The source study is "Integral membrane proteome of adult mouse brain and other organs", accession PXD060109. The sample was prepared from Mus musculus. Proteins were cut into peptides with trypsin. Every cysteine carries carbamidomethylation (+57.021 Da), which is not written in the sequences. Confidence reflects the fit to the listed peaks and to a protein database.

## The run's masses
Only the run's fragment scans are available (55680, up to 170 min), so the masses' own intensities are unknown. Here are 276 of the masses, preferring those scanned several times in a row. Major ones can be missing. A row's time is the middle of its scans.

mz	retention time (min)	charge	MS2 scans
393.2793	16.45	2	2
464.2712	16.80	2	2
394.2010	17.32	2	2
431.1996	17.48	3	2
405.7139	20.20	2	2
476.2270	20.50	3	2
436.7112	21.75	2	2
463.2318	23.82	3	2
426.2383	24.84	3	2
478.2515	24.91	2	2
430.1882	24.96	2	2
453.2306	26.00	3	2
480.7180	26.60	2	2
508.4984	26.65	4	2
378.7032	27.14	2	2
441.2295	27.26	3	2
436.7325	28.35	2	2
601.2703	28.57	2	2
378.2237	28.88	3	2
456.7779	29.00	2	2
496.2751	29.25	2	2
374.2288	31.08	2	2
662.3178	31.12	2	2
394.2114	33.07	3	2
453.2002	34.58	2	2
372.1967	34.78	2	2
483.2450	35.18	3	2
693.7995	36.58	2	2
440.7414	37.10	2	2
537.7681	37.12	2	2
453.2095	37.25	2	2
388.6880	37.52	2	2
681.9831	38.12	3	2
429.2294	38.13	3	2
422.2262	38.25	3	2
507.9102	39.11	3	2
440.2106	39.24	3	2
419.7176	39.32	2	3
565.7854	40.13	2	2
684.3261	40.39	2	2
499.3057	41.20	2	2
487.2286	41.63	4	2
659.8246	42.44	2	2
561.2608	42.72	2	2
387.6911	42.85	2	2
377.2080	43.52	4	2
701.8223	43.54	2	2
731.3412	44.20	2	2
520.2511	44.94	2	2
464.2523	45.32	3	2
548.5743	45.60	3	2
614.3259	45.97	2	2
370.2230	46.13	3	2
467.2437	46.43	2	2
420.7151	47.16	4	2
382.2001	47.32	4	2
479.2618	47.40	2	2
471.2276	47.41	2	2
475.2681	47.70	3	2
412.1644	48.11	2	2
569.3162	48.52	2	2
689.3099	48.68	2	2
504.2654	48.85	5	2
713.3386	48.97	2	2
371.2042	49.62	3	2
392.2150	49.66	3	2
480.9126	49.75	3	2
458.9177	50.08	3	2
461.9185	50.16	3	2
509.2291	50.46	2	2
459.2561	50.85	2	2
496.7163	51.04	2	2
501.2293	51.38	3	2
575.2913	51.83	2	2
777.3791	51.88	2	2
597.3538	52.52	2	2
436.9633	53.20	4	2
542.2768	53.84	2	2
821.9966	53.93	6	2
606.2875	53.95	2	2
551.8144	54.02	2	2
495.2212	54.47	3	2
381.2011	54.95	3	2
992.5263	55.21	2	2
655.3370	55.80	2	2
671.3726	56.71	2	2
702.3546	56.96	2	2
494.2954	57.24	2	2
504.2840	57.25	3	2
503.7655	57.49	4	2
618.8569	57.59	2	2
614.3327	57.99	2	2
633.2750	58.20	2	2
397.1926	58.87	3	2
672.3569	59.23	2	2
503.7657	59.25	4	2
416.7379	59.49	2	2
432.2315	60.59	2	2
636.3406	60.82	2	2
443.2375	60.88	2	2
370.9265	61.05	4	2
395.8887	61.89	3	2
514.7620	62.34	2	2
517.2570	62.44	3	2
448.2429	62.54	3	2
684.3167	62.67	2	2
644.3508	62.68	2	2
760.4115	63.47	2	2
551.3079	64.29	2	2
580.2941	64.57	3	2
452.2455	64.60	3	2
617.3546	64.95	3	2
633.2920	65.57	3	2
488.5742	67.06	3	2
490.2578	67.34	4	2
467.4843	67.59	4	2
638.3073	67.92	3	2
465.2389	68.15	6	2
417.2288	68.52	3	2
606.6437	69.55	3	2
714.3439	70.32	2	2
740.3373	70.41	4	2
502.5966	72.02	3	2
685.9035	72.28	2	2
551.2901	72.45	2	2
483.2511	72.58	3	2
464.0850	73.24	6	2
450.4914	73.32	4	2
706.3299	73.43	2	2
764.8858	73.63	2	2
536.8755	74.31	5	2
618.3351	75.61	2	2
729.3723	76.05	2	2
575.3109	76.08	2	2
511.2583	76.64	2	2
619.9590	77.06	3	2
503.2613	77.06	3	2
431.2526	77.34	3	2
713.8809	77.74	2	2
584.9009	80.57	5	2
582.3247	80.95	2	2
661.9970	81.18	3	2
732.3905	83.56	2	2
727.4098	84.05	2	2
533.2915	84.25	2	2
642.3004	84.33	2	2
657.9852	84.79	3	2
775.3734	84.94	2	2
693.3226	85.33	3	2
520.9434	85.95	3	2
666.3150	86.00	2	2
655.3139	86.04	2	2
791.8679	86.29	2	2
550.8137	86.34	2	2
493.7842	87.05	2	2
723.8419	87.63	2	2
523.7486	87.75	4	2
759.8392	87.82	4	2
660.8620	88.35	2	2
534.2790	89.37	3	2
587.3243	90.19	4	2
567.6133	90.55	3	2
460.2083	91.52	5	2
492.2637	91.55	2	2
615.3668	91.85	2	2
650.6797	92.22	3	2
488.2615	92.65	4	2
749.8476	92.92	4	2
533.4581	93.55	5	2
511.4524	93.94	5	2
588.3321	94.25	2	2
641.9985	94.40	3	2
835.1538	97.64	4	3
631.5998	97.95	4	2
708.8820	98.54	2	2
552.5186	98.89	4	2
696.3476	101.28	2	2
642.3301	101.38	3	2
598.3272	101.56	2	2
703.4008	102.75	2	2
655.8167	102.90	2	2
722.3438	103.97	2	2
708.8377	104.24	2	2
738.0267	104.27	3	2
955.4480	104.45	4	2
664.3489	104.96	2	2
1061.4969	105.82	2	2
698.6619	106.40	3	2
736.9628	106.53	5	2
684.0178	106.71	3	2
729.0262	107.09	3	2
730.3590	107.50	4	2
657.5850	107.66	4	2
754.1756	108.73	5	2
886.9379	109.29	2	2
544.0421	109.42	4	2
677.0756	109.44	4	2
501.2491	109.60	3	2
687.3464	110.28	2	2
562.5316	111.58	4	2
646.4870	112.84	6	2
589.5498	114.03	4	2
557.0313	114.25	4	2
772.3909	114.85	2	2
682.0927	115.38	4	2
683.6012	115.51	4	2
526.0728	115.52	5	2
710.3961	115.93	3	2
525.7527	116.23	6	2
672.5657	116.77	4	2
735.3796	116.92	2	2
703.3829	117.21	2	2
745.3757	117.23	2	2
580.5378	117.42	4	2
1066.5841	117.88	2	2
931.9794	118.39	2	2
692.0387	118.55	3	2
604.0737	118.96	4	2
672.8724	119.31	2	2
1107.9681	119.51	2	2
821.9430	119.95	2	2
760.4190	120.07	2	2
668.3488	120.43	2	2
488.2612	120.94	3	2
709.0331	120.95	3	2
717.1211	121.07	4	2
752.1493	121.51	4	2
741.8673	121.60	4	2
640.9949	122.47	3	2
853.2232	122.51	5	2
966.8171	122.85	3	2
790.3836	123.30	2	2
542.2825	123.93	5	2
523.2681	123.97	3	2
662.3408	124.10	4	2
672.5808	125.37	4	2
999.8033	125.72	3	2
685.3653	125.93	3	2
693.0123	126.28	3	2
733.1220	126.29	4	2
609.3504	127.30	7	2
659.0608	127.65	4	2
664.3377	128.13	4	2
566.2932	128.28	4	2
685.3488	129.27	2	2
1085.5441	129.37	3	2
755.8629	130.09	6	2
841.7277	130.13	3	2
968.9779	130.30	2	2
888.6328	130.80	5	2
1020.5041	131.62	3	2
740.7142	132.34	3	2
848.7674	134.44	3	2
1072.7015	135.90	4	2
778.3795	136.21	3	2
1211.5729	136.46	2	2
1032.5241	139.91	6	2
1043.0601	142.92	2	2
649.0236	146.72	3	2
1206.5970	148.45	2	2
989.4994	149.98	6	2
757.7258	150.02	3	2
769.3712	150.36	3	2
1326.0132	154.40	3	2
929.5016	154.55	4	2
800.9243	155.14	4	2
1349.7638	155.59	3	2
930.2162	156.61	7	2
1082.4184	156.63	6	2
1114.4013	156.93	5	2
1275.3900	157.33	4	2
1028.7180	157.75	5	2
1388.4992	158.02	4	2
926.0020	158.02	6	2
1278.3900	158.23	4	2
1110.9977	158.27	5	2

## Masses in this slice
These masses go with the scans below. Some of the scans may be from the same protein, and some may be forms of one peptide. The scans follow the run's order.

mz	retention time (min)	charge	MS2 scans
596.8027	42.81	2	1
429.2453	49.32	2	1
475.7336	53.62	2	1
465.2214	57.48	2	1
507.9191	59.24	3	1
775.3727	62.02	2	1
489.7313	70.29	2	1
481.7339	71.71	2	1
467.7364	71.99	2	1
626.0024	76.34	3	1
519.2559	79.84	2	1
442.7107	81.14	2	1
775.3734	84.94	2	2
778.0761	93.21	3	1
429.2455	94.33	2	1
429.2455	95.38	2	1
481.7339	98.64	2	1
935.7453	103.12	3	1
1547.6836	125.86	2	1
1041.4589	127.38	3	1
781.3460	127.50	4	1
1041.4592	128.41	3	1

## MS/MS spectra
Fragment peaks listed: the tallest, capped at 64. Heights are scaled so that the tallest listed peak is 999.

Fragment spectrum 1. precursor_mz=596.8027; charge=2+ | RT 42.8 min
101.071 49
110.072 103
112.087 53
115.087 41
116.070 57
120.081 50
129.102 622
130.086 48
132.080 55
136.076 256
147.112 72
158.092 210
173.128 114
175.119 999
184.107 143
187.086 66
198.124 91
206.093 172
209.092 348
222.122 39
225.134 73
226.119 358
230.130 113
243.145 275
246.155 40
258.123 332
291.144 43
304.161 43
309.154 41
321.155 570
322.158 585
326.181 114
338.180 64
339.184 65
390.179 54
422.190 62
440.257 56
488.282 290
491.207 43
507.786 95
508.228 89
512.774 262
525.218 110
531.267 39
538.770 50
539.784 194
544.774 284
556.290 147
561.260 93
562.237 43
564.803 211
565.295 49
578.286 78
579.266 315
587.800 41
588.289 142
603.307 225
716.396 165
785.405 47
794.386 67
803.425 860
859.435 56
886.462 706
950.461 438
Putative peptide: NKM(+15.99)SLDAIER
Certainty: secure, 99%
Annotation: 175.119 (y1), 304.161 (y2), 488.282 (y4), 603.307 (y5), 716.396 (y6), 803.425 (y7), 950.461 (y8), 539.784 (y9(2+)), 243.145 (b2), 390.179 (b3), 158.092 (y1-NH3), 886.462 (y8-CH4SO), 507.786 (y9-CH4SO(2+)), 531.267 (y9-NH3(2+)), 225.134 (b2-H2O), 226.119 (b2-NH3), 326.181 (b3-CH4SO), 564.803 (prec-CH4SO(2+)), 587.800 (prec-H2O(2+)), 588.289 (prec-NH3(2+)), 112.087 (immonium R-NH3)

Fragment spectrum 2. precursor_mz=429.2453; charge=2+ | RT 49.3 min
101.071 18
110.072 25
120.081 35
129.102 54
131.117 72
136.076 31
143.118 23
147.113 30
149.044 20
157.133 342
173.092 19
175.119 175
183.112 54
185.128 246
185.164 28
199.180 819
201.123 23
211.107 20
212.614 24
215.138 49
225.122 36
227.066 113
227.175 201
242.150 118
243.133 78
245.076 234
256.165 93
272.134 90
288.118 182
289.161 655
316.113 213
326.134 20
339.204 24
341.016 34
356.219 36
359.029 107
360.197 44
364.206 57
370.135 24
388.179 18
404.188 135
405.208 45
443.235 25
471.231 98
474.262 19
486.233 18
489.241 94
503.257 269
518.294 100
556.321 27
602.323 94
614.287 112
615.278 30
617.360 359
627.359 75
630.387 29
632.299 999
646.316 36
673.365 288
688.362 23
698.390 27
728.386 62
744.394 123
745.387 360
Putative peptide: LAALT(+27.99)AGGR
Certainty: probable, 90%
Annotation: 175.119 (y1), 289.161 (y3), 360.197 (y4), 489.241 (y5), 602.323 (y6), 673.365 (y7), 744.394 (y8), 185.128 (b2), 256.165 (b3), 272.134 (y3-NH3), 471.231 (y5-H2O), 157.133 (a2)

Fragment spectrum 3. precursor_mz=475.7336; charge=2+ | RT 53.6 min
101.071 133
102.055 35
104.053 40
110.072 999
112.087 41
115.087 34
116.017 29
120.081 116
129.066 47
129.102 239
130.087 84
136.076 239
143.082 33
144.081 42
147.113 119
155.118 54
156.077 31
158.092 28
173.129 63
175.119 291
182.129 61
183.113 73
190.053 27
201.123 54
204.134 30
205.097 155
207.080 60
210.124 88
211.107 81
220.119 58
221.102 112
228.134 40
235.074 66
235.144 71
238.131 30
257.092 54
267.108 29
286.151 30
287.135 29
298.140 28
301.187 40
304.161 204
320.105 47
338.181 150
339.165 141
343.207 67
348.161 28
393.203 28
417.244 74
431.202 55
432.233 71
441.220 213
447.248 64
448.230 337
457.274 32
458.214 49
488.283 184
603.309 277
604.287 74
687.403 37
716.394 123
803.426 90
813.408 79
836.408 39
Relative to scan 1, this peptide measures about 242.14 Da lighter. The peaks in common include that scan's y1, y2, y4, y5, y6 and y7.
Putative peptide: M(+15.99)SLDAIER
Certainty: secure, 99%
Annotation: 175.119 (y1), 304.161 (y2), 417.244 (y3), 488.283 (y4), 603.309 (y5), 716.394 (y6), 803.426 (y7), 235.074 (b2), 348.161 (b3), 158.092 (y1-NH3), 286.151 (y2-H2O), 287.135 (y2-NH3), 207.080 (a2), 102.055 (immonium E), 104.053 (immonium M), 112.087 (immonium R-NH3)

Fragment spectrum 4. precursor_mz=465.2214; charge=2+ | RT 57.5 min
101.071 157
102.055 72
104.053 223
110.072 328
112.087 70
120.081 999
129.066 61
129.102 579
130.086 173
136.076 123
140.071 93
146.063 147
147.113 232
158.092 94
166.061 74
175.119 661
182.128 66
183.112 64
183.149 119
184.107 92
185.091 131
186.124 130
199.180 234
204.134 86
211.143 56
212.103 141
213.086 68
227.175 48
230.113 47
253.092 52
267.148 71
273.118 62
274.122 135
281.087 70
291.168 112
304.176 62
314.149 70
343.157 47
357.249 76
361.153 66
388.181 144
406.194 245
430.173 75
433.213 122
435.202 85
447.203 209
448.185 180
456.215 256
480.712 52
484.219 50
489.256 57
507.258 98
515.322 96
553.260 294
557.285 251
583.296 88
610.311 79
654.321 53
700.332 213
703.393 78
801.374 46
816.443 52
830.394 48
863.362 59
Putative peptide: QTFFS(+27.99)SGK
Certainty: favoured, 80%
Runners-up: QTFFSS(+27.99)GK (outside chance, 10%)
The peaks do not settle the modification site.
Annotation (first sequence): 147.113 (y1), 204.134 (y2), 291.168 (y3), 406.194 (y4), 553.260 (y5), 700.332 (y6), 801.374 (y7), 230.113 (b2), 129.102 (y1-H2O), 130.086 (y1-NH3), 186.124 (y2-H2O), 388.181 (y4-H2O), 212.103 (b2-H2O), 213.086 (b2-NH3), 101.071 (a1), 456.215 (prec-H2O(2+)), 120.081 (immonium F)

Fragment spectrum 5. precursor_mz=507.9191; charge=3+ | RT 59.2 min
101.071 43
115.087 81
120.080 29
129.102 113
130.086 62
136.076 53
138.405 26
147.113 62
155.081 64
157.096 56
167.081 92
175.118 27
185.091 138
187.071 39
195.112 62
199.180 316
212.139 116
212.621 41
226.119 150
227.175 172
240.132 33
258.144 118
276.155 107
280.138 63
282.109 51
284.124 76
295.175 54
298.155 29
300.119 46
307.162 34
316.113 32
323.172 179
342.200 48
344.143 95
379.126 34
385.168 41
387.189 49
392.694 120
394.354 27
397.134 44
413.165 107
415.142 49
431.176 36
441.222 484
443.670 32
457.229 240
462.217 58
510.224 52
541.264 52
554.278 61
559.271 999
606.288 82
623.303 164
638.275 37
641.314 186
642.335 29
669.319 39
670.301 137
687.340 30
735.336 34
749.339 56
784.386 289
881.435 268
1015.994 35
Putative peptide: ILDDPSPPQPGEEK
Certainty: secure, 99%
Annotation: 147.113 (y1), 276.155 (y2), 462.217 (y4), 559.271 (y5), 280.138 (y5(2+)), 687.340 (y6), 784.386 (y7), 392.694 (y7(2+)), 881.435 (y8), 441.222 (y8(2+)), 227.175 (b2), 342.200 (b3), 457.229 (b4), 554.278 (b5), 641.314 (b6), 129.102 (y1-H2O), 130.086 (y1-NH3), 258.144 (y2-H2O), 387.189 (y3-H2O), 541.264 (y5-H2O), 669.319 (y6-H2O), 670.301 (y6-NH3), 623.303 (b6-H2O), 199.180 (a2), 155.081 (internal PG), 157.096 (internal PS-CO), 167.081 (internal PS-H2O), 185.091 (internal PS), 187.071 (internal GE), 195.112 (internal PP), 226.119 (internal PQ), 282.109 (internal DPS-H2O), 284.124 (internal PGE), 300.119 (internal DPS), 316.113 (internal GEE), 323.172 (internal PPQ), 344.143 (internal LDD), 413.165 (internal PGEE), 415.142 (internal DDPS), 606.288 (internal PPQPGE), 638.275 (internal PQPGEE), 101.071 (immonium Q)

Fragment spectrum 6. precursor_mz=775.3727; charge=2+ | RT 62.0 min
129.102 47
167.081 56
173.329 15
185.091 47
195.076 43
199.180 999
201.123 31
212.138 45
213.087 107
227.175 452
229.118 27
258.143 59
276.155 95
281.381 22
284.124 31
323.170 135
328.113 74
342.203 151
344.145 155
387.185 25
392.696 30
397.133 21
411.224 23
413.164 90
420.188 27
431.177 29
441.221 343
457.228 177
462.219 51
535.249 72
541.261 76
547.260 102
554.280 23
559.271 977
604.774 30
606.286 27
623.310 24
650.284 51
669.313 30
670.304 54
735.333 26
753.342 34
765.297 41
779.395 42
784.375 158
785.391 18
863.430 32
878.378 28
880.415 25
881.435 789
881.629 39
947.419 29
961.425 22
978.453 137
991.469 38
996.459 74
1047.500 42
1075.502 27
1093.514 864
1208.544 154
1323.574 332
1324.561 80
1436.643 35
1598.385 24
Relative to scan 5, this peptide measures about 28.00 Da heavier. Shared peaks include scan 5's b5, y2, y4, y5, y7, y7(2+), y8 and y8(2+). Moved by the same mass: that scan's b6 to 669.313.
Putative peptide: ILDDPS(+27.99)PPQPGEEK
Certainty: probable, 90%
Annotation: 276.155 (y2), 462.219 (y4), 559.271 (y5), 784.375 (y7), 392.696 (y7(2+)), 881.435 (y8), 441.221 (y8(2+)), 996.459 (y9), 1093.514 (y10), 547.260 (y10(2+)), 1208.544 (y11), 604.774 (y11(2+)), 1323.574 (y12), 1436.643 (y13), 227.175 (b2), 342.203 (b3), 457.228 (b4), 554.280 (b5), 669.313 (b6), 991.469 (b9), 129.102 (y1-H2O), 258.143 (y2-H2O), 387.185 (y3-H2O), 541.261 (y5-H2O), 670.304 (y6-NH3), 978.453 (y9-H2O), 1075.502 (y10-H2O), 199.180 (a2), 185.091 (internal DP-CO), 201.123 (internal LD-CO), 213.087 (internal DP), 229.118 (internal LD), 284.124 (internal PGE), 323.170 (internal PPQ), 328.113 (internal DDP), 344.145 (internal LDD), 413.164 (internal PGEE), 535.249 (internal PS(+27.99)PPQ), 606.286 (internal PPQPGE)

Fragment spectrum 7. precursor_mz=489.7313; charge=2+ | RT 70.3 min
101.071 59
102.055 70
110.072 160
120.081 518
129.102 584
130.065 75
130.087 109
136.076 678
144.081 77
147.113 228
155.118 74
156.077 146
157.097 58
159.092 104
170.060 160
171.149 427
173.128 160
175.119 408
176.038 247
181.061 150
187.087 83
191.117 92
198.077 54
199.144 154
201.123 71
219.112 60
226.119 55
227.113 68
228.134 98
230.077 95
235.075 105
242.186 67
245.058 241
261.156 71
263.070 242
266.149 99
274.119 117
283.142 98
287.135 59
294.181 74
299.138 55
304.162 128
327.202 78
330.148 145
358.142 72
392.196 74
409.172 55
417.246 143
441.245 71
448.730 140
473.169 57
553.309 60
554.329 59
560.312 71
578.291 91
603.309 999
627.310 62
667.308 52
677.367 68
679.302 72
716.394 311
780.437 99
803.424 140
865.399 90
Relative to scan 3, this peptide measures about 28.00 Da heavier. Recurring here: scan 3's y1, y2, y3, y5, y6 and y7. Moved by the same mass: scan 3's b2 to 263.070.
Putative peptide: (+27.99)-M(+15.99)SLDAIER
Certainty: probable, 90%
Annotation: 175.119 (y1), 304.162 (y2), 417.246 (y3), 603.309 (y5), 716.394 (y6), 803.424 (y7), 176.038 (b1), 263.070 (b2), 287.135 (y2-NH3), 245.058 (b2-H2O), 358.142 (b3-H2O), 473.169 (b4-H2O), 235.075 (a2), 102.055 (immonium E)

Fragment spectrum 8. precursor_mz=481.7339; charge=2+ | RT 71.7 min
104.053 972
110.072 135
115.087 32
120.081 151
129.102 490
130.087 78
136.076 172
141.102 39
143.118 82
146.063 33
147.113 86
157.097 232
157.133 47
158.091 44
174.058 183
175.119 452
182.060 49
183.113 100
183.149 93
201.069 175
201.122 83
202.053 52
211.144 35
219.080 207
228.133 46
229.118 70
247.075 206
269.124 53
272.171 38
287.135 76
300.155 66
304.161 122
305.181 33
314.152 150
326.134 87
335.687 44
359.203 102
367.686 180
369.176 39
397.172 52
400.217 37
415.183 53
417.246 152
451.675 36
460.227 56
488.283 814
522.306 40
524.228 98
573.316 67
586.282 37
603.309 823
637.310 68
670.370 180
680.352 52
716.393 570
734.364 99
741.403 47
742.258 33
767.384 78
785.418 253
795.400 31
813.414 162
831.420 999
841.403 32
Relative to scan 7, this peptide measures about 15.99 Da lighter. Recurring here: that scan's y1, y2, y3, y5 and y6. Shifted by that mass: scan 7's b2 to 247.075.
Putative peptide: MS(+27.99)LDAIER
Certainty: probable, 90%
Annotation: 175.119 (y1), 304.161 (y2), 417.246 (y3), 488.283 (y4), 603.309 (y5), 716.393 (y6), 831.420 (y7), 247.075 (b2), 158.091 (y1-NH3), 287.135 (y2-NH3), 400.217 (y3-NH3), 586.282 (y5-NH3), 813.414 (y7-H2O), 219.080 (a2), 201.122 (internal S(+27.99)L-CO), 229.118 (internal S(+27.99)L), 300.155 (internal LDA), 415.183 (internal S(+27.99)LDA), 104.053 (immonium M)

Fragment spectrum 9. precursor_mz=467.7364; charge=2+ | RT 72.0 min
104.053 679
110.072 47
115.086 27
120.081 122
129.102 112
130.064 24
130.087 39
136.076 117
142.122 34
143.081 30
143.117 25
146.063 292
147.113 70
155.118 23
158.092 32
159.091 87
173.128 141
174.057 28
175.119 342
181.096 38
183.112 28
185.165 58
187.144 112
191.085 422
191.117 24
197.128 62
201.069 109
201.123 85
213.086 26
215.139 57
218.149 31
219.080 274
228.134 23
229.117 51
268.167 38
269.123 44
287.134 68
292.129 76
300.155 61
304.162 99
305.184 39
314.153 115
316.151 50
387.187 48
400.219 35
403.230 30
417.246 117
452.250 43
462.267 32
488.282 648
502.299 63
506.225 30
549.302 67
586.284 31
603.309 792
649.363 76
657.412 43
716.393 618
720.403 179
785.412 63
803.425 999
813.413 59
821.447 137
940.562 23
Relative to scan 3, this peptide measures about 15.99 Da lighter. The peaks in common include that scan's y1, y2, y3, y4, y5, y6 and y7. Shifted by that mass: that scan's b2 to 219.080.
Putative peptide: MSLDAIER
Certainty: secure, 99%
Annotation: 175.119 (y1), 304.162 (y2), 417.246 (y3), 488.282 (y4), 603.309 (y5), 716.393 (y6), 803.425 (y7), 219.080 (b2), 158.092 (y1-NH3), 287.134 (y2-NH3), 400.219 (y3-NH3), 586.284 (y5-NH3), 785.412 (y7-H2O), 201.069 (b2-H2O), 314.153 (b3-H2O), 191.085 (a2), 173.128 (internal SL-CO), 183.112 (internal SL-H2O), 201.123 (internal SL), 229.117 (internal LD), 300.155 (internal LDA), 316.151 (internal SLD), 387.187 (internal SLDA), 104.053 (immonium M)

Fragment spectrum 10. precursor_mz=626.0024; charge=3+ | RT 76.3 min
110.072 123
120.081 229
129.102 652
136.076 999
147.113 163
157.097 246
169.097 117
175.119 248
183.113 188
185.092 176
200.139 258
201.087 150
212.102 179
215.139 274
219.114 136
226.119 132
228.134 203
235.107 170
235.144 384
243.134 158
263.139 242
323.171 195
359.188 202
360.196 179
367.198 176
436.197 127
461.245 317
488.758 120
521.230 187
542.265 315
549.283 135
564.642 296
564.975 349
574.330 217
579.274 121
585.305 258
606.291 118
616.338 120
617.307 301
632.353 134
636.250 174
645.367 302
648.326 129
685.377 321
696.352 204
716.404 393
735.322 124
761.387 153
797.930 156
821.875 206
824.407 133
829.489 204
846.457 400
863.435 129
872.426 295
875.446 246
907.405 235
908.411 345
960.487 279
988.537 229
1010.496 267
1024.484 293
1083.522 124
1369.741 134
Putative peptide: PSPPQPGEEKLAALTAGGR
Certainty: secure, 99%
Annotation: 175.119 (y1), 360.196 (y4), 461.245 (y5), 574.330 (y6), 645.367 (y7), 716.404 (y8), 829.489 (y9), 1369.741 (y14), 685.377 (y14(2+)), 797.930 (y16(2+)), 846.457 (y17(2+)), 564.642 (y17(3+)), 185.092 (b2), 157.097 (a2), 323.171 (internal PPQ), 606.291 (internal PPQPGE), 564.975 (y17(3+) M+1)

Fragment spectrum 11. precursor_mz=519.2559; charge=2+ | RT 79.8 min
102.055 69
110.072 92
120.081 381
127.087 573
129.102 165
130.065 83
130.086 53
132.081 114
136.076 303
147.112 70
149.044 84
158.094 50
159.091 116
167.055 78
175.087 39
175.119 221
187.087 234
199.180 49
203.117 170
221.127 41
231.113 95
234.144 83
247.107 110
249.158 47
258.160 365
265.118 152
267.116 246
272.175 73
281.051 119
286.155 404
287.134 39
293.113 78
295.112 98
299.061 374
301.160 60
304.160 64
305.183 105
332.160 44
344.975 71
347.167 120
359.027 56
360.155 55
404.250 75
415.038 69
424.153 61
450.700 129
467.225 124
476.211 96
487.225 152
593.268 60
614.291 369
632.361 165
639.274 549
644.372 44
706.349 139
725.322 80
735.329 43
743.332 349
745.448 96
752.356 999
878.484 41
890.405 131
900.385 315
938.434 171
Putative peptide: VWLYEGS(+27.99)R
Certainty: probable, 90%
Annotation: 175.119 (y1), 347.167 (y3), 476.211 (y4), 639.274 (y5), 752.356 (y6), 938.434 (y7), 286.155 (b2), 158.094 (y1-NH3), 735.329 (y6-NH3), 258.160 (a2), 102.055 (immonium E), 136.076 (immonium Y), 159.091 (immonium W)

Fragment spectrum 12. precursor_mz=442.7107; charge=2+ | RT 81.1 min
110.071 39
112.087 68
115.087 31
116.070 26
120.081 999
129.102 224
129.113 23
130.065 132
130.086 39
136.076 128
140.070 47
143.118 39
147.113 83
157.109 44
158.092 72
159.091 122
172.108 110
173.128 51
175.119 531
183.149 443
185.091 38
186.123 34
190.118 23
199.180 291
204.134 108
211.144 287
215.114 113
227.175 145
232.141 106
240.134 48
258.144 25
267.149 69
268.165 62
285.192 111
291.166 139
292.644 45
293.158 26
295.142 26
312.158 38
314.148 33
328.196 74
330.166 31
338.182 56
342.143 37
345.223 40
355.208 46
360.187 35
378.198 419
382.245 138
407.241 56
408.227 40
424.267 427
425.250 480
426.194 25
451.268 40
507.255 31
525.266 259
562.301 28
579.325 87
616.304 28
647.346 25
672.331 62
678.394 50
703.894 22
Putative peptide: (-17.03)-QTFFSSGK
Certainty: secure, 99%
Annotation: 147.113 (y1), 204.134 (y2), 291.166 (y3), 378.198 (y4), 525.266 (y5), 672.331 (y6), 129.102 (y1-H2O), 130.086 (y1-NH3), 186.123 (y2-H2O), 360.187 (y4-H2O), 507.255 (y5-H2O), 342.143 (b3-H2O), 185.091 (a2), 120.081 (immonium F)

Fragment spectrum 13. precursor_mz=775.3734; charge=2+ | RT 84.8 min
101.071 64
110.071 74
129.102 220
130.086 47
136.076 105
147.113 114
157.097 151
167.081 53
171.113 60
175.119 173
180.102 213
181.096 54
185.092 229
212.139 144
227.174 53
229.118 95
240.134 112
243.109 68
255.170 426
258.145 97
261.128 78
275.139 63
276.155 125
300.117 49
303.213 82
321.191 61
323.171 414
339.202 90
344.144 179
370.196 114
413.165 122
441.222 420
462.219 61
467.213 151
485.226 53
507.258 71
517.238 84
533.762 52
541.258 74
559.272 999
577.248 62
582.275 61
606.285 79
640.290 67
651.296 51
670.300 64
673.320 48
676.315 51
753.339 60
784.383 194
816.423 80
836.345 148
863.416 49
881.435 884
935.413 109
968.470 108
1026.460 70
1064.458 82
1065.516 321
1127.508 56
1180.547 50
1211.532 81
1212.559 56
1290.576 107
The same precursor as scan 6, but 23 min later. A modification may sit on another residue here, which would move the fragments between the two sites. The peaks in common include scan 6's y2, y4, y5, y7, y8 and y8(2+).
Putative peptide: (+27.99)-ILDDPSPPQPGEEK
Certainty: favoured, 70%
Runners-up: something unlisted (outside chance, 30%)
Annotation: 147.113 (y1), 276.155 (y2), 462.219 (y4), 559.272 (y5), 784.383 (y7), 881.435 (y8), 441.222 (y8(2+)), 968.470 (y9), 1065.516 (y10), 1180.547 (y11), 255.170 (b2), 370.196 (b3), 485.226 (b4), 582.275 (b5), 863.416 (b8), 129.102 (y1-H2O), 130.086 (y1-NH3), 258.145 (y2-H2O), 541.258 (y5-H2O), 670.300 (y6-NH3), 467.213 (b4-H2O), 651.296 (b6-H2O), 227.174 (a2), 157.097 (internal PS-CO), 167.081 (internal PS-H2O), 185.092 (internal PS), 229.118 (internal LD), 300.117 (internal DPS), 323.171 (internal PPQ), 344.144 (internal LDD), 413.165 (internal PGEE), 507.258 (internal PSPPQ), 606.285 (internal PPQPGE), 101.071 (immonium Q)

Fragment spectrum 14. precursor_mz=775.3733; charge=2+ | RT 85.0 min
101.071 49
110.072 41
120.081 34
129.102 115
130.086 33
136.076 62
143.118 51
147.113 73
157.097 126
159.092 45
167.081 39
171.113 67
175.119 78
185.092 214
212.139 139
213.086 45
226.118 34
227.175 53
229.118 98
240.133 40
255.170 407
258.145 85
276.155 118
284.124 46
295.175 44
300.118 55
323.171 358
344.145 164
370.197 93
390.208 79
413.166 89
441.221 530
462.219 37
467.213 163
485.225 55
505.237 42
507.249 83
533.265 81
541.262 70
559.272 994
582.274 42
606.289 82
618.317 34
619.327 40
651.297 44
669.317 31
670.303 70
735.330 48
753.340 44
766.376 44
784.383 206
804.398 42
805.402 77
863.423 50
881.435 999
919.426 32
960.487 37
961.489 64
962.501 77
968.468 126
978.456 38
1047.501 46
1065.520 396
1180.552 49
The same precursor as scan 6, but 23 min later. A modification may sit on another residue here, which would move the fragments between the two sites. Shared peaks include that scan's y2, y4, y5, y7, y8 and y8(2+).
Putative peptide: (+27.99)-ILDDPSPPQPGEEK
Certainty: probable, 85%
Runners-up: something unlisted (outside chance, 15%)
Annotation: 147.113 (y1), 276.155 (y2), 462.219 (y4), 559.272 (y5), 784.383 (y7), 881.435 (y8), 441.221 (y8(2+)), 968.468 (y9), 1065.520 (y10), 533.265 (y10(2+)), 1180.552 (y11), 255.170 (b2), 370.197 (b3), 485.225 (b4), 582.274 (b5), 129.102 (y1-H2O), 130.086 (y1-NH3), 258.145 (y2-H2O), 541.262 (y5-H2O), 670.303 (y6-NH3), 1047.501 (y10-H2O), 467.213 (b4-H2O), 651.297 (b6-H2O), 227.175 (a2), 157.097 (internal PS-CO), 167.081 (internal PS-H2O), 185.092 (internal PS), 213.086 (internal DP), 226.118 (internal PQ), 229.118 (internal LD), 284.124 (internal PGE), 300.118 (internal DPS), 323.171 (internal PPQ), 344.145 (internal LDD), 413.166 (internal PGEE), 606.289 (internal PPQPGE), 101.071 (immonium Q)

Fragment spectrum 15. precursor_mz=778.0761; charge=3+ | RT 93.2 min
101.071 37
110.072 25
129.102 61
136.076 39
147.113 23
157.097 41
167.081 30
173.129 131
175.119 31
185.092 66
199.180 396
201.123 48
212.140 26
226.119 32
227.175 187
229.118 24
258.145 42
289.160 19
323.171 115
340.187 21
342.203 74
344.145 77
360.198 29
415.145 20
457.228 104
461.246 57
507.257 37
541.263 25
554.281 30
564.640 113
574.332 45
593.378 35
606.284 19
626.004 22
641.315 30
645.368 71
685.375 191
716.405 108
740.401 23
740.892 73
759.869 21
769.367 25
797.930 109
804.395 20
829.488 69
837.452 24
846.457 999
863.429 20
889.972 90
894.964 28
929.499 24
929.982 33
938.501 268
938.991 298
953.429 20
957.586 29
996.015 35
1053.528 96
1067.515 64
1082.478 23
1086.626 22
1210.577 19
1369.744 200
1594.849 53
Compared with scan 10, this peptide measures about 456.22 Da heavier. The peaks in common include scan 10's y6, y7, y8, y9, y14, y14(2+), y16(2+) and y17(2+). Shifted by that mass: that scan's b2 to 641.315 (b6 here).
Putative peptide: ILDDPSPPQPGEEKLAALTAGGR
Certainty: secure, 99%
Annotation: 175.119 (y1), 289.160 (y3), 360.198 (y4), 461.246 (y5), 574.332 (y6), 645.368 (y7), 716.405 (y8), 829.488 (y9), 957.586 (y10), 1086.626 (y11), 1369.744 (y14), 685.375 (y14(2+)), 1594.849 (y16), 797.930 (y16(2+)), 846.457 (y17(2+)), 889.972 (y18(2+)), 938.501 (y19(2+)), 996.015 (y20(2+)), 1053.528 (y21(2+)), 227.175 (b2), 342.203 (b3), 457.228 (b4), 554.281 (b5), 641.315 (b6), 740.401 (y15-H2O(2+)), 740.892 (y15-NH3(2+)), 837.452 (y17-H2O(2+)), 929.499 (y19-H2O(2+)), 929.982 (y19-NH3(2+)), 199.180 (a2), 157.097 (internal PS-CO), 167.081 (internal PS-H2O), 185.092 (internal PS), 226.119 (internal PQ), 229.118 (internal LD), 323.171 (internal PPQ), 344.145 (internal LDD), 415.145 (internal DDPS), 507.257 (internal PSPPQ), 541.263 (internal PGEEK), 606.284 (internal PPQPGE), 101.071 (immonium Q)
Probably co-isolated: SLGAEPLEVDLKESGEGQGGYAK (3+), giving 147.113 (y1), 201.123 (b2), 258.145 (b3), 953.429 (y10), 1082.478 (y11), 1210.577 (y12)

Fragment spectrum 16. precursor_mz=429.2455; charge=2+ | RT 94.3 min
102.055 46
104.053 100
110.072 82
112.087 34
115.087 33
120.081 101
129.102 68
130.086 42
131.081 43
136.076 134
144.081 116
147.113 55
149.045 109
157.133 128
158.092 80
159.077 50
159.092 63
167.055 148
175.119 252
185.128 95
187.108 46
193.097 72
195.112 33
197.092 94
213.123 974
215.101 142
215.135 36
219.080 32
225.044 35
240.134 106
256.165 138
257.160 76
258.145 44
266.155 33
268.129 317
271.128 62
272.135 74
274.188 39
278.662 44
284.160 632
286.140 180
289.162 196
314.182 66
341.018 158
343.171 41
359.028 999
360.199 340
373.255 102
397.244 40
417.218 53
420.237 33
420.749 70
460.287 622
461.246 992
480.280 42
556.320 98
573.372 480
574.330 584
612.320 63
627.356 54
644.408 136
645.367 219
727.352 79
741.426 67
Same precursor as scan 2, but 45 min later. A modification may sit on another residue here, which would move the fragments between the two sites. Recurring here: scan 2's y1, y3 and y4.
Putative peptide: (+27.99)-LAALTAGGR
Certainty: probable, 90%
Annotation: 175.119 (y1), 289.162 (y3), 360.199 (y4), 461.246 (y5), 574.330 (y6), 645.367 (y7), 213.123 (b2), 284.160 (b3), 397.244 (b4), 158.092 (y1-NH3), 272.135 (y3-NH3), 343.171 (y4-NH3), 556.320 (y6-H2O), 278.662 (y6-H2O(2+)), 627.356 (y7-H2O), 314.182 (y7-H2O(2+)), 195.112 (b2-H2O), 480.280 (b5-H2O), 185.128 (a2), 256.165 (a3), 420.237 (prec-H2O(2+)), 112.087 (immonium R-NH3)

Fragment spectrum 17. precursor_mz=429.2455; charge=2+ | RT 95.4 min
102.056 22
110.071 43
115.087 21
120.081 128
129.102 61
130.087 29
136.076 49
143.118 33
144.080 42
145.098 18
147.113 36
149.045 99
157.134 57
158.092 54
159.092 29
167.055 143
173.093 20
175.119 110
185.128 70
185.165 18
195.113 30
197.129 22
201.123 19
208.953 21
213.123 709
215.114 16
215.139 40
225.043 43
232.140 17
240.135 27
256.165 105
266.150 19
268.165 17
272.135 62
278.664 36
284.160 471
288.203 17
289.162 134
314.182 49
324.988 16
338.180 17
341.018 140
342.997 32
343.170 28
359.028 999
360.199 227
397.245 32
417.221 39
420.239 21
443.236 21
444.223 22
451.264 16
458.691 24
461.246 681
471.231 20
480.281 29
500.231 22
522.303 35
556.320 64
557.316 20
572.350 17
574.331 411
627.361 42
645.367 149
Same precursor as scan 16. Recurring here: scan 16's b3, b4, y1, y3, y4, y5, y6 and y7.
Putative peptide: (+27.99)-LAALTAGGR
Certainty: probable, 85%
Runners-up: something unlisted (outside chance, 15%)
Annotation: 175.119 (y1), 232.140 (y2), 289.162 (y3), 360.199 (y4), 461.246 (y5), 574.331 (y6), 645.367 (y7), 213.123 (b2), 284.160 (b3), 397.245 (b4), 158.092 (y1-NH3), 215.114 (y2-NH3), 272.135 (y3-NH3), 343.170 (y4-NH3), 443.236 (y5-H2O), 444.223 (y5-NH3), 556.320 (y6-H2O), 278.664 (y6-H2O(2+)), 627.361 (y7-H2O), 314.182 (y7-H2O(2+)), 195.113 (b2-H2O), 266.150 (b3-H2O), 480.281 (b5-H2O), 185.128 (a2), 256.165 (a3), 420.239 (prec-H2O(2+)), 145.098 (internal TA-CO), 173.093 (internal TA), 197.129 (internal LT-H2O), 215.139 (internal LT)

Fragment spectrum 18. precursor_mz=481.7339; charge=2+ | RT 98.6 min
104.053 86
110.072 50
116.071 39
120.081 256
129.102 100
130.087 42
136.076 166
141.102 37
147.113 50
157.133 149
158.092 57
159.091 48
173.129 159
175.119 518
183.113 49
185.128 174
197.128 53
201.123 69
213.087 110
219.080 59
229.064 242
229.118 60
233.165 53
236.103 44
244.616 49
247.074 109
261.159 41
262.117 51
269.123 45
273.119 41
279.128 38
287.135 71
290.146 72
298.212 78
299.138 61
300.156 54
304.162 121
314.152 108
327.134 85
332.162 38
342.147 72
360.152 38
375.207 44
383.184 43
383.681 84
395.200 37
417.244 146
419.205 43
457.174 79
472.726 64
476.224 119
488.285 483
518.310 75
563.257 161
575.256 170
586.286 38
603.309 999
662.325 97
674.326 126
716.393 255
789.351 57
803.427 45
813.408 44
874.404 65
Same precursor as scan 8, but 27 min later. A modification may sit on another residue here, which would move the fragments between the two sites. Recurring here: scan 8's b2, y1, y2, y3, y4, y5 and y6.
Putative peptide: (+27.99)-MSLDAIER
Certainty: probable, 85%
Runners-up: something unlisted (outside chance, 15%)
Annotation: 175.119 (y1), 304.162 (y2), 417.244 (y3), 488.285 (y4), 603.309 (y5), 716.393 (y6), 803.427 (y7), 247.074 (b2), 158.092 (y1-NH3), 287.135 (y2-NH3), 586.286 (y5-NH3), 229.064 (b2-H2O), 342.147 (b3-H2O), 457.174 (b4-H2O), 219.080 (a2), 332.162 (a3), 472.726 (prec-H2O(2+)), 157.133 (internal AI-CO), 173.129 (internal SL-CO), 183.113 (internal SL-H2O), 185.128 (internal AI), 201.123 (internal SL), 229.118 (internal LD), 300.156 (internal LDA), 104.053 (immonium M)

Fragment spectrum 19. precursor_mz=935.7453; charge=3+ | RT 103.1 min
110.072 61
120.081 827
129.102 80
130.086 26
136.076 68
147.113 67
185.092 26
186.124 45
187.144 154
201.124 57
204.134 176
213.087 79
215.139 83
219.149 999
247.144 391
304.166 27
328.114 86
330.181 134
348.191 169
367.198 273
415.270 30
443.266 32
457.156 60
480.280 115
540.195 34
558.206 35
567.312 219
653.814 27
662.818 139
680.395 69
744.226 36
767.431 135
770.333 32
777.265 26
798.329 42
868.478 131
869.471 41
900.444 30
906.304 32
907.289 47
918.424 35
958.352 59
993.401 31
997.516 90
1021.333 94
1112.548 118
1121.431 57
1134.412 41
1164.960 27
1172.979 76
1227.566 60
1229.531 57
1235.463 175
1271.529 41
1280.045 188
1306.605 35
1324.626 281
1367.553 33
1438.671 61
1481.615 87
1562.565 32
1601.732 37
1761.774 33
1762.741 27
Putative peptide: FVTLDEDSHCYNPDDETSLSLYGK
Certainty: secure, 99%
Annotation: 147.113 (y1), 204.134 (y2), 367.198 (y3), 480.280 (y4), 567.312 (y5), 680.395 (y6), 767.431 (y7), 868.478 (y8), 997.516 (y9), 1112.548 (y10), 1227.566 (y11), 1324.626 (y12), 662.818 (y12(2+)), 1438.671 (y13), 1601.732 (y14), 1761.774 (y15), 1172.979 (y20(2+)), 1229.531 (y21(2+)), 1280.045 (y22(2+)), 247.144 (b2), 348.191 (b3), 1367.553 (b11), 129.102 (y1-H2O), 130.086 (y1-NH3), 186.124 (y2-H2O), 1306.605 (y12-H2O), 653.814 (y12-H2O(2+)), 1271.529 (y22-NH3(2+)), 330.181 (b3-H2O), 443.266 (b4-H2O), 219.149 (a2), 185.092 (internal PD-CO), 187.144 (internal TL-CO), 201.124 (internal VT), 213.087 (internal PD), 215.139 (internal TL), 328.114 (internal PDD), 457.156 (internal PDDE), 558.206 (internal PDDET), 110.072 (immonium H), 120.081 (immonium F), 136.076 (immonium Y)

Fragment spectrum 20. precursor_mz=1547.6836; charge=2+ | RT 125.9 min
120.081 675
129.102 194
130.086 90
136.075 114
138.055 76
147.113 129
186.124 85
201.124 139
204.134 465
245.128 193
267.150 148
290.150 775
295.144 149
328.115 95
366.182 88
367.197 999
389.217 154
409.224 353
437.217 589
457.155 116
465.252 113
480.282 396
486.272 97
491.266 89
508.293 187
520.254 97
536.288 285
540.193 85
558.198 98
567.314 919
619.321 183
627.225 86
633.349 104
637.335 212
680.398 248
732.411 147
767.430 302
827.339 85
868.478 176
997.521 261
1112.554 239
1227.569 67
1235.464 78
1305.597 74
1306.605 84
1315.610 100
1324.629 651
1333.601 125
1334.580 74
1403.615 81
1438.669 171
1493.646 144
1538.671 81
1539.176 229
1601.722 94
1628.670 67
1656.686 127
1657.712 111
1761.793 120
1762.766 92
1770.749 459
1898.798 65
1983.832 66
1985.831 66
Relative to scan 19, this peptide measures about 289.14 Da heavier. Recurring here: scan 19's y7, y8, y9, y10, y11, y12, y13 and y14. Shifted by that mass: scan 19's b2 to 536.288 (b5 here), b3 to 637.335 (b6 here), b11 to 1656.686 (b14 here).
Putative peptide: AAFFVTLDEDSHCYNPDDETSLSLYGK
Certainty: secure, 99%
Annotation: 147.113 (y1), 204.134 (y2), 367.197 (y3), 480.282 (y4), 567.314 (y5), 680.398 (y6), 767.430 (y7), 868.478 (y8), 997.521 (y9), 1112.554 (y10), 1227.569 (y11), 1324.629 (y12), 1438.669 (y13), 1601.722 (y14), 290.150 (b3), 437.217 (b4), 536.288 (b5), 637.335 (b6), 1333.601 (b12), 1493.646 (b13), 1656.686 (b14), 1770.749 (b15), 129.102 (y1-H2O), 130.086 (y1-NH3), 186.124 (y2-H2O), 1306.605 (y12-H2O), 619.321 (b6-H2O), 732.411 (b7-H2O), 409.224 (a4), 508.293 (a5), 1538.671 (prec-H2O(2+)), 1539.176 (prec-NH3(2+)), 201.124 (internal VT), 267.150 (internal FF-CO), 295.144 (internal FF), 328.115 (internal PDD), 366.182 (internal AFF), 457.155 (internal PDDE), 465.252 (internal AFFV), 120.081 (immonium F), 136.075 (immonium Y)

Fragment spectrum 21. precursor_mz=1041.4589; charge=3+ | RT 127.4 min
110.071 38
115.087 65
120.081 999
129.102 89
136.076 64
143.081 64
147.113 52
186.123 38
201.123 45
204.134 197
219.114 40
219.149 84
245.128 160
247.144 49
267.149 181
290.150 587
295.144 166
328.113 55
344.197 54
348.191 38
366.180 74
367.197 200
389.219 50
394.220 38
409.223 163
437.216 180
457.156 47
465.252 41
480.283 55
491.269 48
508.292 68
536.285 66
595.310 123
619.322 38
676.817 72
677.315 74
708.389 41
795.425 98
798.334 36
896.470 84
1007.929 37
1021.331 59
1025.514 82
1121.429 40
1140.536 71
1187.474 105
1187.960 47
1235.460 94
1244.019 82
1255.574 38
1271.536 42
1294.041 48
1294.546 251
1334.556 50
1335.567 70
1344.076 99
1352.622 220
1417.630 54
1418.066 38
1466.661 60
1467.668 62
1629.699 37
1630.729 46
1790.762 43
Relative to scan 20, the neutral mass is about 28.00 Da heavier. The peaks in common include that scan's b3, b4, b5, y1, y2, y3 and y4. Shifted by that mass: scan 20's y5 to 595.310, y6 to 708.389, y7 to 795.425, y8 to 896.470, y9 to 1025.514.
Putative peptide: AAFFVTLDEDSHCYNPDDETSLS(+27.99)LYGK
Certainty: probable, 90%
Annotation: 147.113 (y1), 204.134 (y2), 367.197 (y3), 480.283 (y4), 595.310 (y5), 708.389 (y6), 795.425 (y7), 896.470 (y8), 1025.514 (y9), 1140.536 (y10), 1255.574 (y11), 1352.622 (y12), 676.817 (y12(2+)), 1466.661 (y13), 1294.041 (y22(2+)), 143.081 (b2), 290.150 (b3), 437.216 (b4), 536.285 (b5), 129.102 (y1-H2O), 186.123 (y2-H2O), 1334.556 (y23-H2O(2+)), 619.322 (b6-H2O), 115.087 (a2), 409.223 (a4), 508.292 (a5), 201.123 (internal VT), 219.114 (internal AF), 219.149 (internal FV-CO), 247.144 (internal FV), 267.149 (internal FF-CO), 295.144 (internal FF), 328.113 (internal PDD), 348.191 (internal FVT), 366.180 (internal AFF), 457.156 (internal PDDE), 465.252 (internal AFFV), 110.071 (immonium H), 120.081 (immonium F), 136.076 (immonium Y), 677.315 (y12(2+) M+1), 1467.668 (y13 M+1)

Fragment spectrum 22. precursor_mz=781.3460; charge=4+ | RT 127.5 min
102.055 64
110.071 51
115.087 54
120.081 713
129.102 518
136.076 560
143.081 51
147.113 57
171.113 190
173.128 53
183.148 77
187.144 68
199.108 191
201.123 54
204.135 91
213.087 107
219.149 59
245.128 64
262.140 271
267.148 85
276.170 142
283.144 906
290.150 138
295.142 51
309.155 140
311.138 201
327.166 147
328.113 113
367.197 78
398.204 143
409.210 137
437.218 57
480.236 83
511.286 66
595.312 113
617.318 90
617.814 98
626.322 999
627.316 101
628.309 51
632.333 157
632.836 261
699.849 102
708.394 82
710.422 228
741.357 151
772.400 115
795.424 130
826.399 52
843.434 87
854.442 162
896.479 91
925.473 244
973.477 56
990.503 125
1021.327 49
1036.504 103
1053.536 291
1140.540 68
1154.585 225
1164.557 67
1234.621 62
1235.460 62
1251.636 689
Putative peptide: AAFFVTLDEDSHCYNPDDETSLS(+27.99)LYGK
Certainty: uncertain, 40%
Runners-up: something unlisted (uncertain, 60%)
Annotation: 147.113 (y1), 204.135 (y2), 367.197 (y3), 595.312 (y5), 708.394 (y6), 795.424 (y7), 896.479 (y8), 1140.540 (y10), 143.081 (b2), 290.150 (b3), 437.218 (b4), 129.102 (y1-H2O), 115.087 (a2), 328.113 (internal PDD), 102.055 (immonium E), 110.071 (immonium H), 120.081 (immonium F), 136.076 (immonium Y)

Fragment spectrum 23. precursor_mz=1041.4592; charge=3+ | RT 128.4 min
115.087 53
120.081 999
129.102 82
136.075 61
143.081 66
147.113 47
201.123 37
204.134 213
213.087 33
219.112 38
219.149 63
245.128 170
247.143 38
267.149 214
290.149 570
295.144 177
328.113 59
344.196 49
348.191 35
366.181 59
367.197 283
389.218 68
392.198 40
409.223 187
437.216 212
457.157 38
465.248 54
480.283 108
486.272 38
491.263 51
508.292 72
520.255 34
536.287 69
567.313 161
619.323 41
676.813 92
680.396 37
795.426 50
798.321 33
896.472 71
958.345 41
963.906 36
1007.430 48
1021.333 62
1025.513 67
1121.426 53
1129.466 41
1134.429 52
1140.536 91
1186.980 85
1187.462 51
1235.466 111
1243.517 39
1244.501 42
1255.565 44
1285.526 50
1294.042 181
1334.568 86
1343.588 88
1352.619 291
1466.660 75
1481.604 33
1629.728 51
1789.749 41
Same precursor as scan 21. A modification may sit on another residue here, which would move the fragments between the two sites. The peaks in common include scan 21's y8, y9, y10, y11, y12, y12(2+), y13 and y22(2+).
Putative peptide: AAFFVTLDEDSHCYNPDDETS(+27.99)LSLYGK
Certainty: probable, 90%
Annotation: 147.113 (y1), 204.134 (y2), 367.197 (y3), 480.283 (y4), 567.313 (y5), 680.396 (y6), 795.426 (y7), 896.472 (y8), 1025.513 (y9), 1140.536 (y10), 1255.565 (y11), 1352.619 (y12), 676.813 (y12(2+)), 1466.660 (y13), 1629.728 (y14), 1789.749 (y15), 963.906 (y16(2+)), 1007.430 (y17(2+)), 1129.466 (y19(2+)), 1186.980 (y20(2+)), 1243.517 (y21(2+)), 1294.042 (y22(2+)), 1343.588 (y23(2+)), 143.081 (b2), 290.149 (b3), 437.216 (b4), 536.287 (b5), 129.102 (y1-H2O), 1285.526 (y22-NH3(2+)), 1334.568 (y23-H2O(2+)), 619.323 (b6-H2O), 115.087 (a2), 409.223 (a4), 508.292 (a5), 201.123 (internal VT), 213.087 (internal PD), 219.112 (internal AF), 219.149 (internal FV-CO), 247.143 (internal FV), 267.149 (internal FF-CO), 295.144 (internal FF), 328.113 (internal PDD), 348.191 (internal FVT), 366.181 (internal AFF), 457.157 (internal PDDE), 465.248 (internal AFFV), 120.081 (immonium F), 136.075 (immonium Y)

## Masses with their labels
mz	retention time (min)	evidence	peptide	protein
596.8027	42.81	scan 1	NKM(+15.99)SLDAIER	Cpt1b
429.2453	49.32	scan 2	LAALT(+27.99)AGGR	Cpt1b
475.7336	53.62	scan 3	M(+15.99)SLDAIER	Cpt1b
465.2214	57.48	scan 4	QTFFS(+27.99)SGK (site uncertain)	Cpt1b
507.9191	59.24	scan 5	ILDDPSPPQPGEEK	Cpt1b
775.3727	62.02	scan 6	ILDDPS(+27.99)PPQPGEEK	Cpt1b
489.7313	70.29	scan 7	(+27.99)-M(+15.99)SLDAIER	Cpt1b
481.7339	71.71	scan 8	MS(+27.99)LDAIER	Cpt1b
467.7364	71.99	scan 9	MSLDAIER	Cpt1b
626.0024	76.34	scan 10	PSPPQPGEEKLAALTAGGR	Cpt1b
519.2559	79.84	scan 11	VWLYEGS(+27.99)R	Cpt1b
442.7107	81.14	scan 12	(-17.03)-QTFFSSGK	Cpt1b
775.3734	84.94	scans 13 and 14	(+27.99)-ILDDPSPPQPGEEK	Cpt1b
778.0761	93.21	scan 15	ILDDPSPPQPGEEKLAALTAGGR	Cpt1b
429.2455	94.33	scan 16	(+27.99)-LAALTAGGR	Cpt1b
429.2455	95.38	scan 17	(+27.99)-LAALTAGGR	Cpt1b
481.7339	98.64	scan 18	(+27.99)-MSLDAIER	Cpt1b
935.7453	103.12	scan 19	FVTLDEDSHCYNPDDETSLSLYGK	Cpt1b
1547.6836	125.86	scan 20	AAFFVTLDEDSHCYNPDDETSLSLYGK	Cpt1b
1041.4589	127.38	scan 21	AAFFVTLDEDSHCYNPDDETSLS(+27.99)LYGK	Cpt1b
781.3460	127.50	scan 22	AAFFVTLDEDSHCYNPDDETSLS(+27.99)LYGK (only a guess)	Cpt1b, if the peptide is right
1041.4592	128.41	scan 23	AAFFVTLDEDSHCYNPDDETS(+27.99)LSLYGK	Cpt1b

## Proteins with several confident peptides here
- Scans 1, 2, 3, 4, 5, 6, 7, 8, 9, 10, 11, 12, 14, 15, 16, 17, 18, 19, 20, 21 and 23: 10 peptides of Carnitine O-palmitoyltransferase 1, muscle isoform (Cpt1b, Q924X2). These scans cover residues 346-353, 367-389 and 397-441 of its 772 residues. Scans 13 and 22 may belong here too.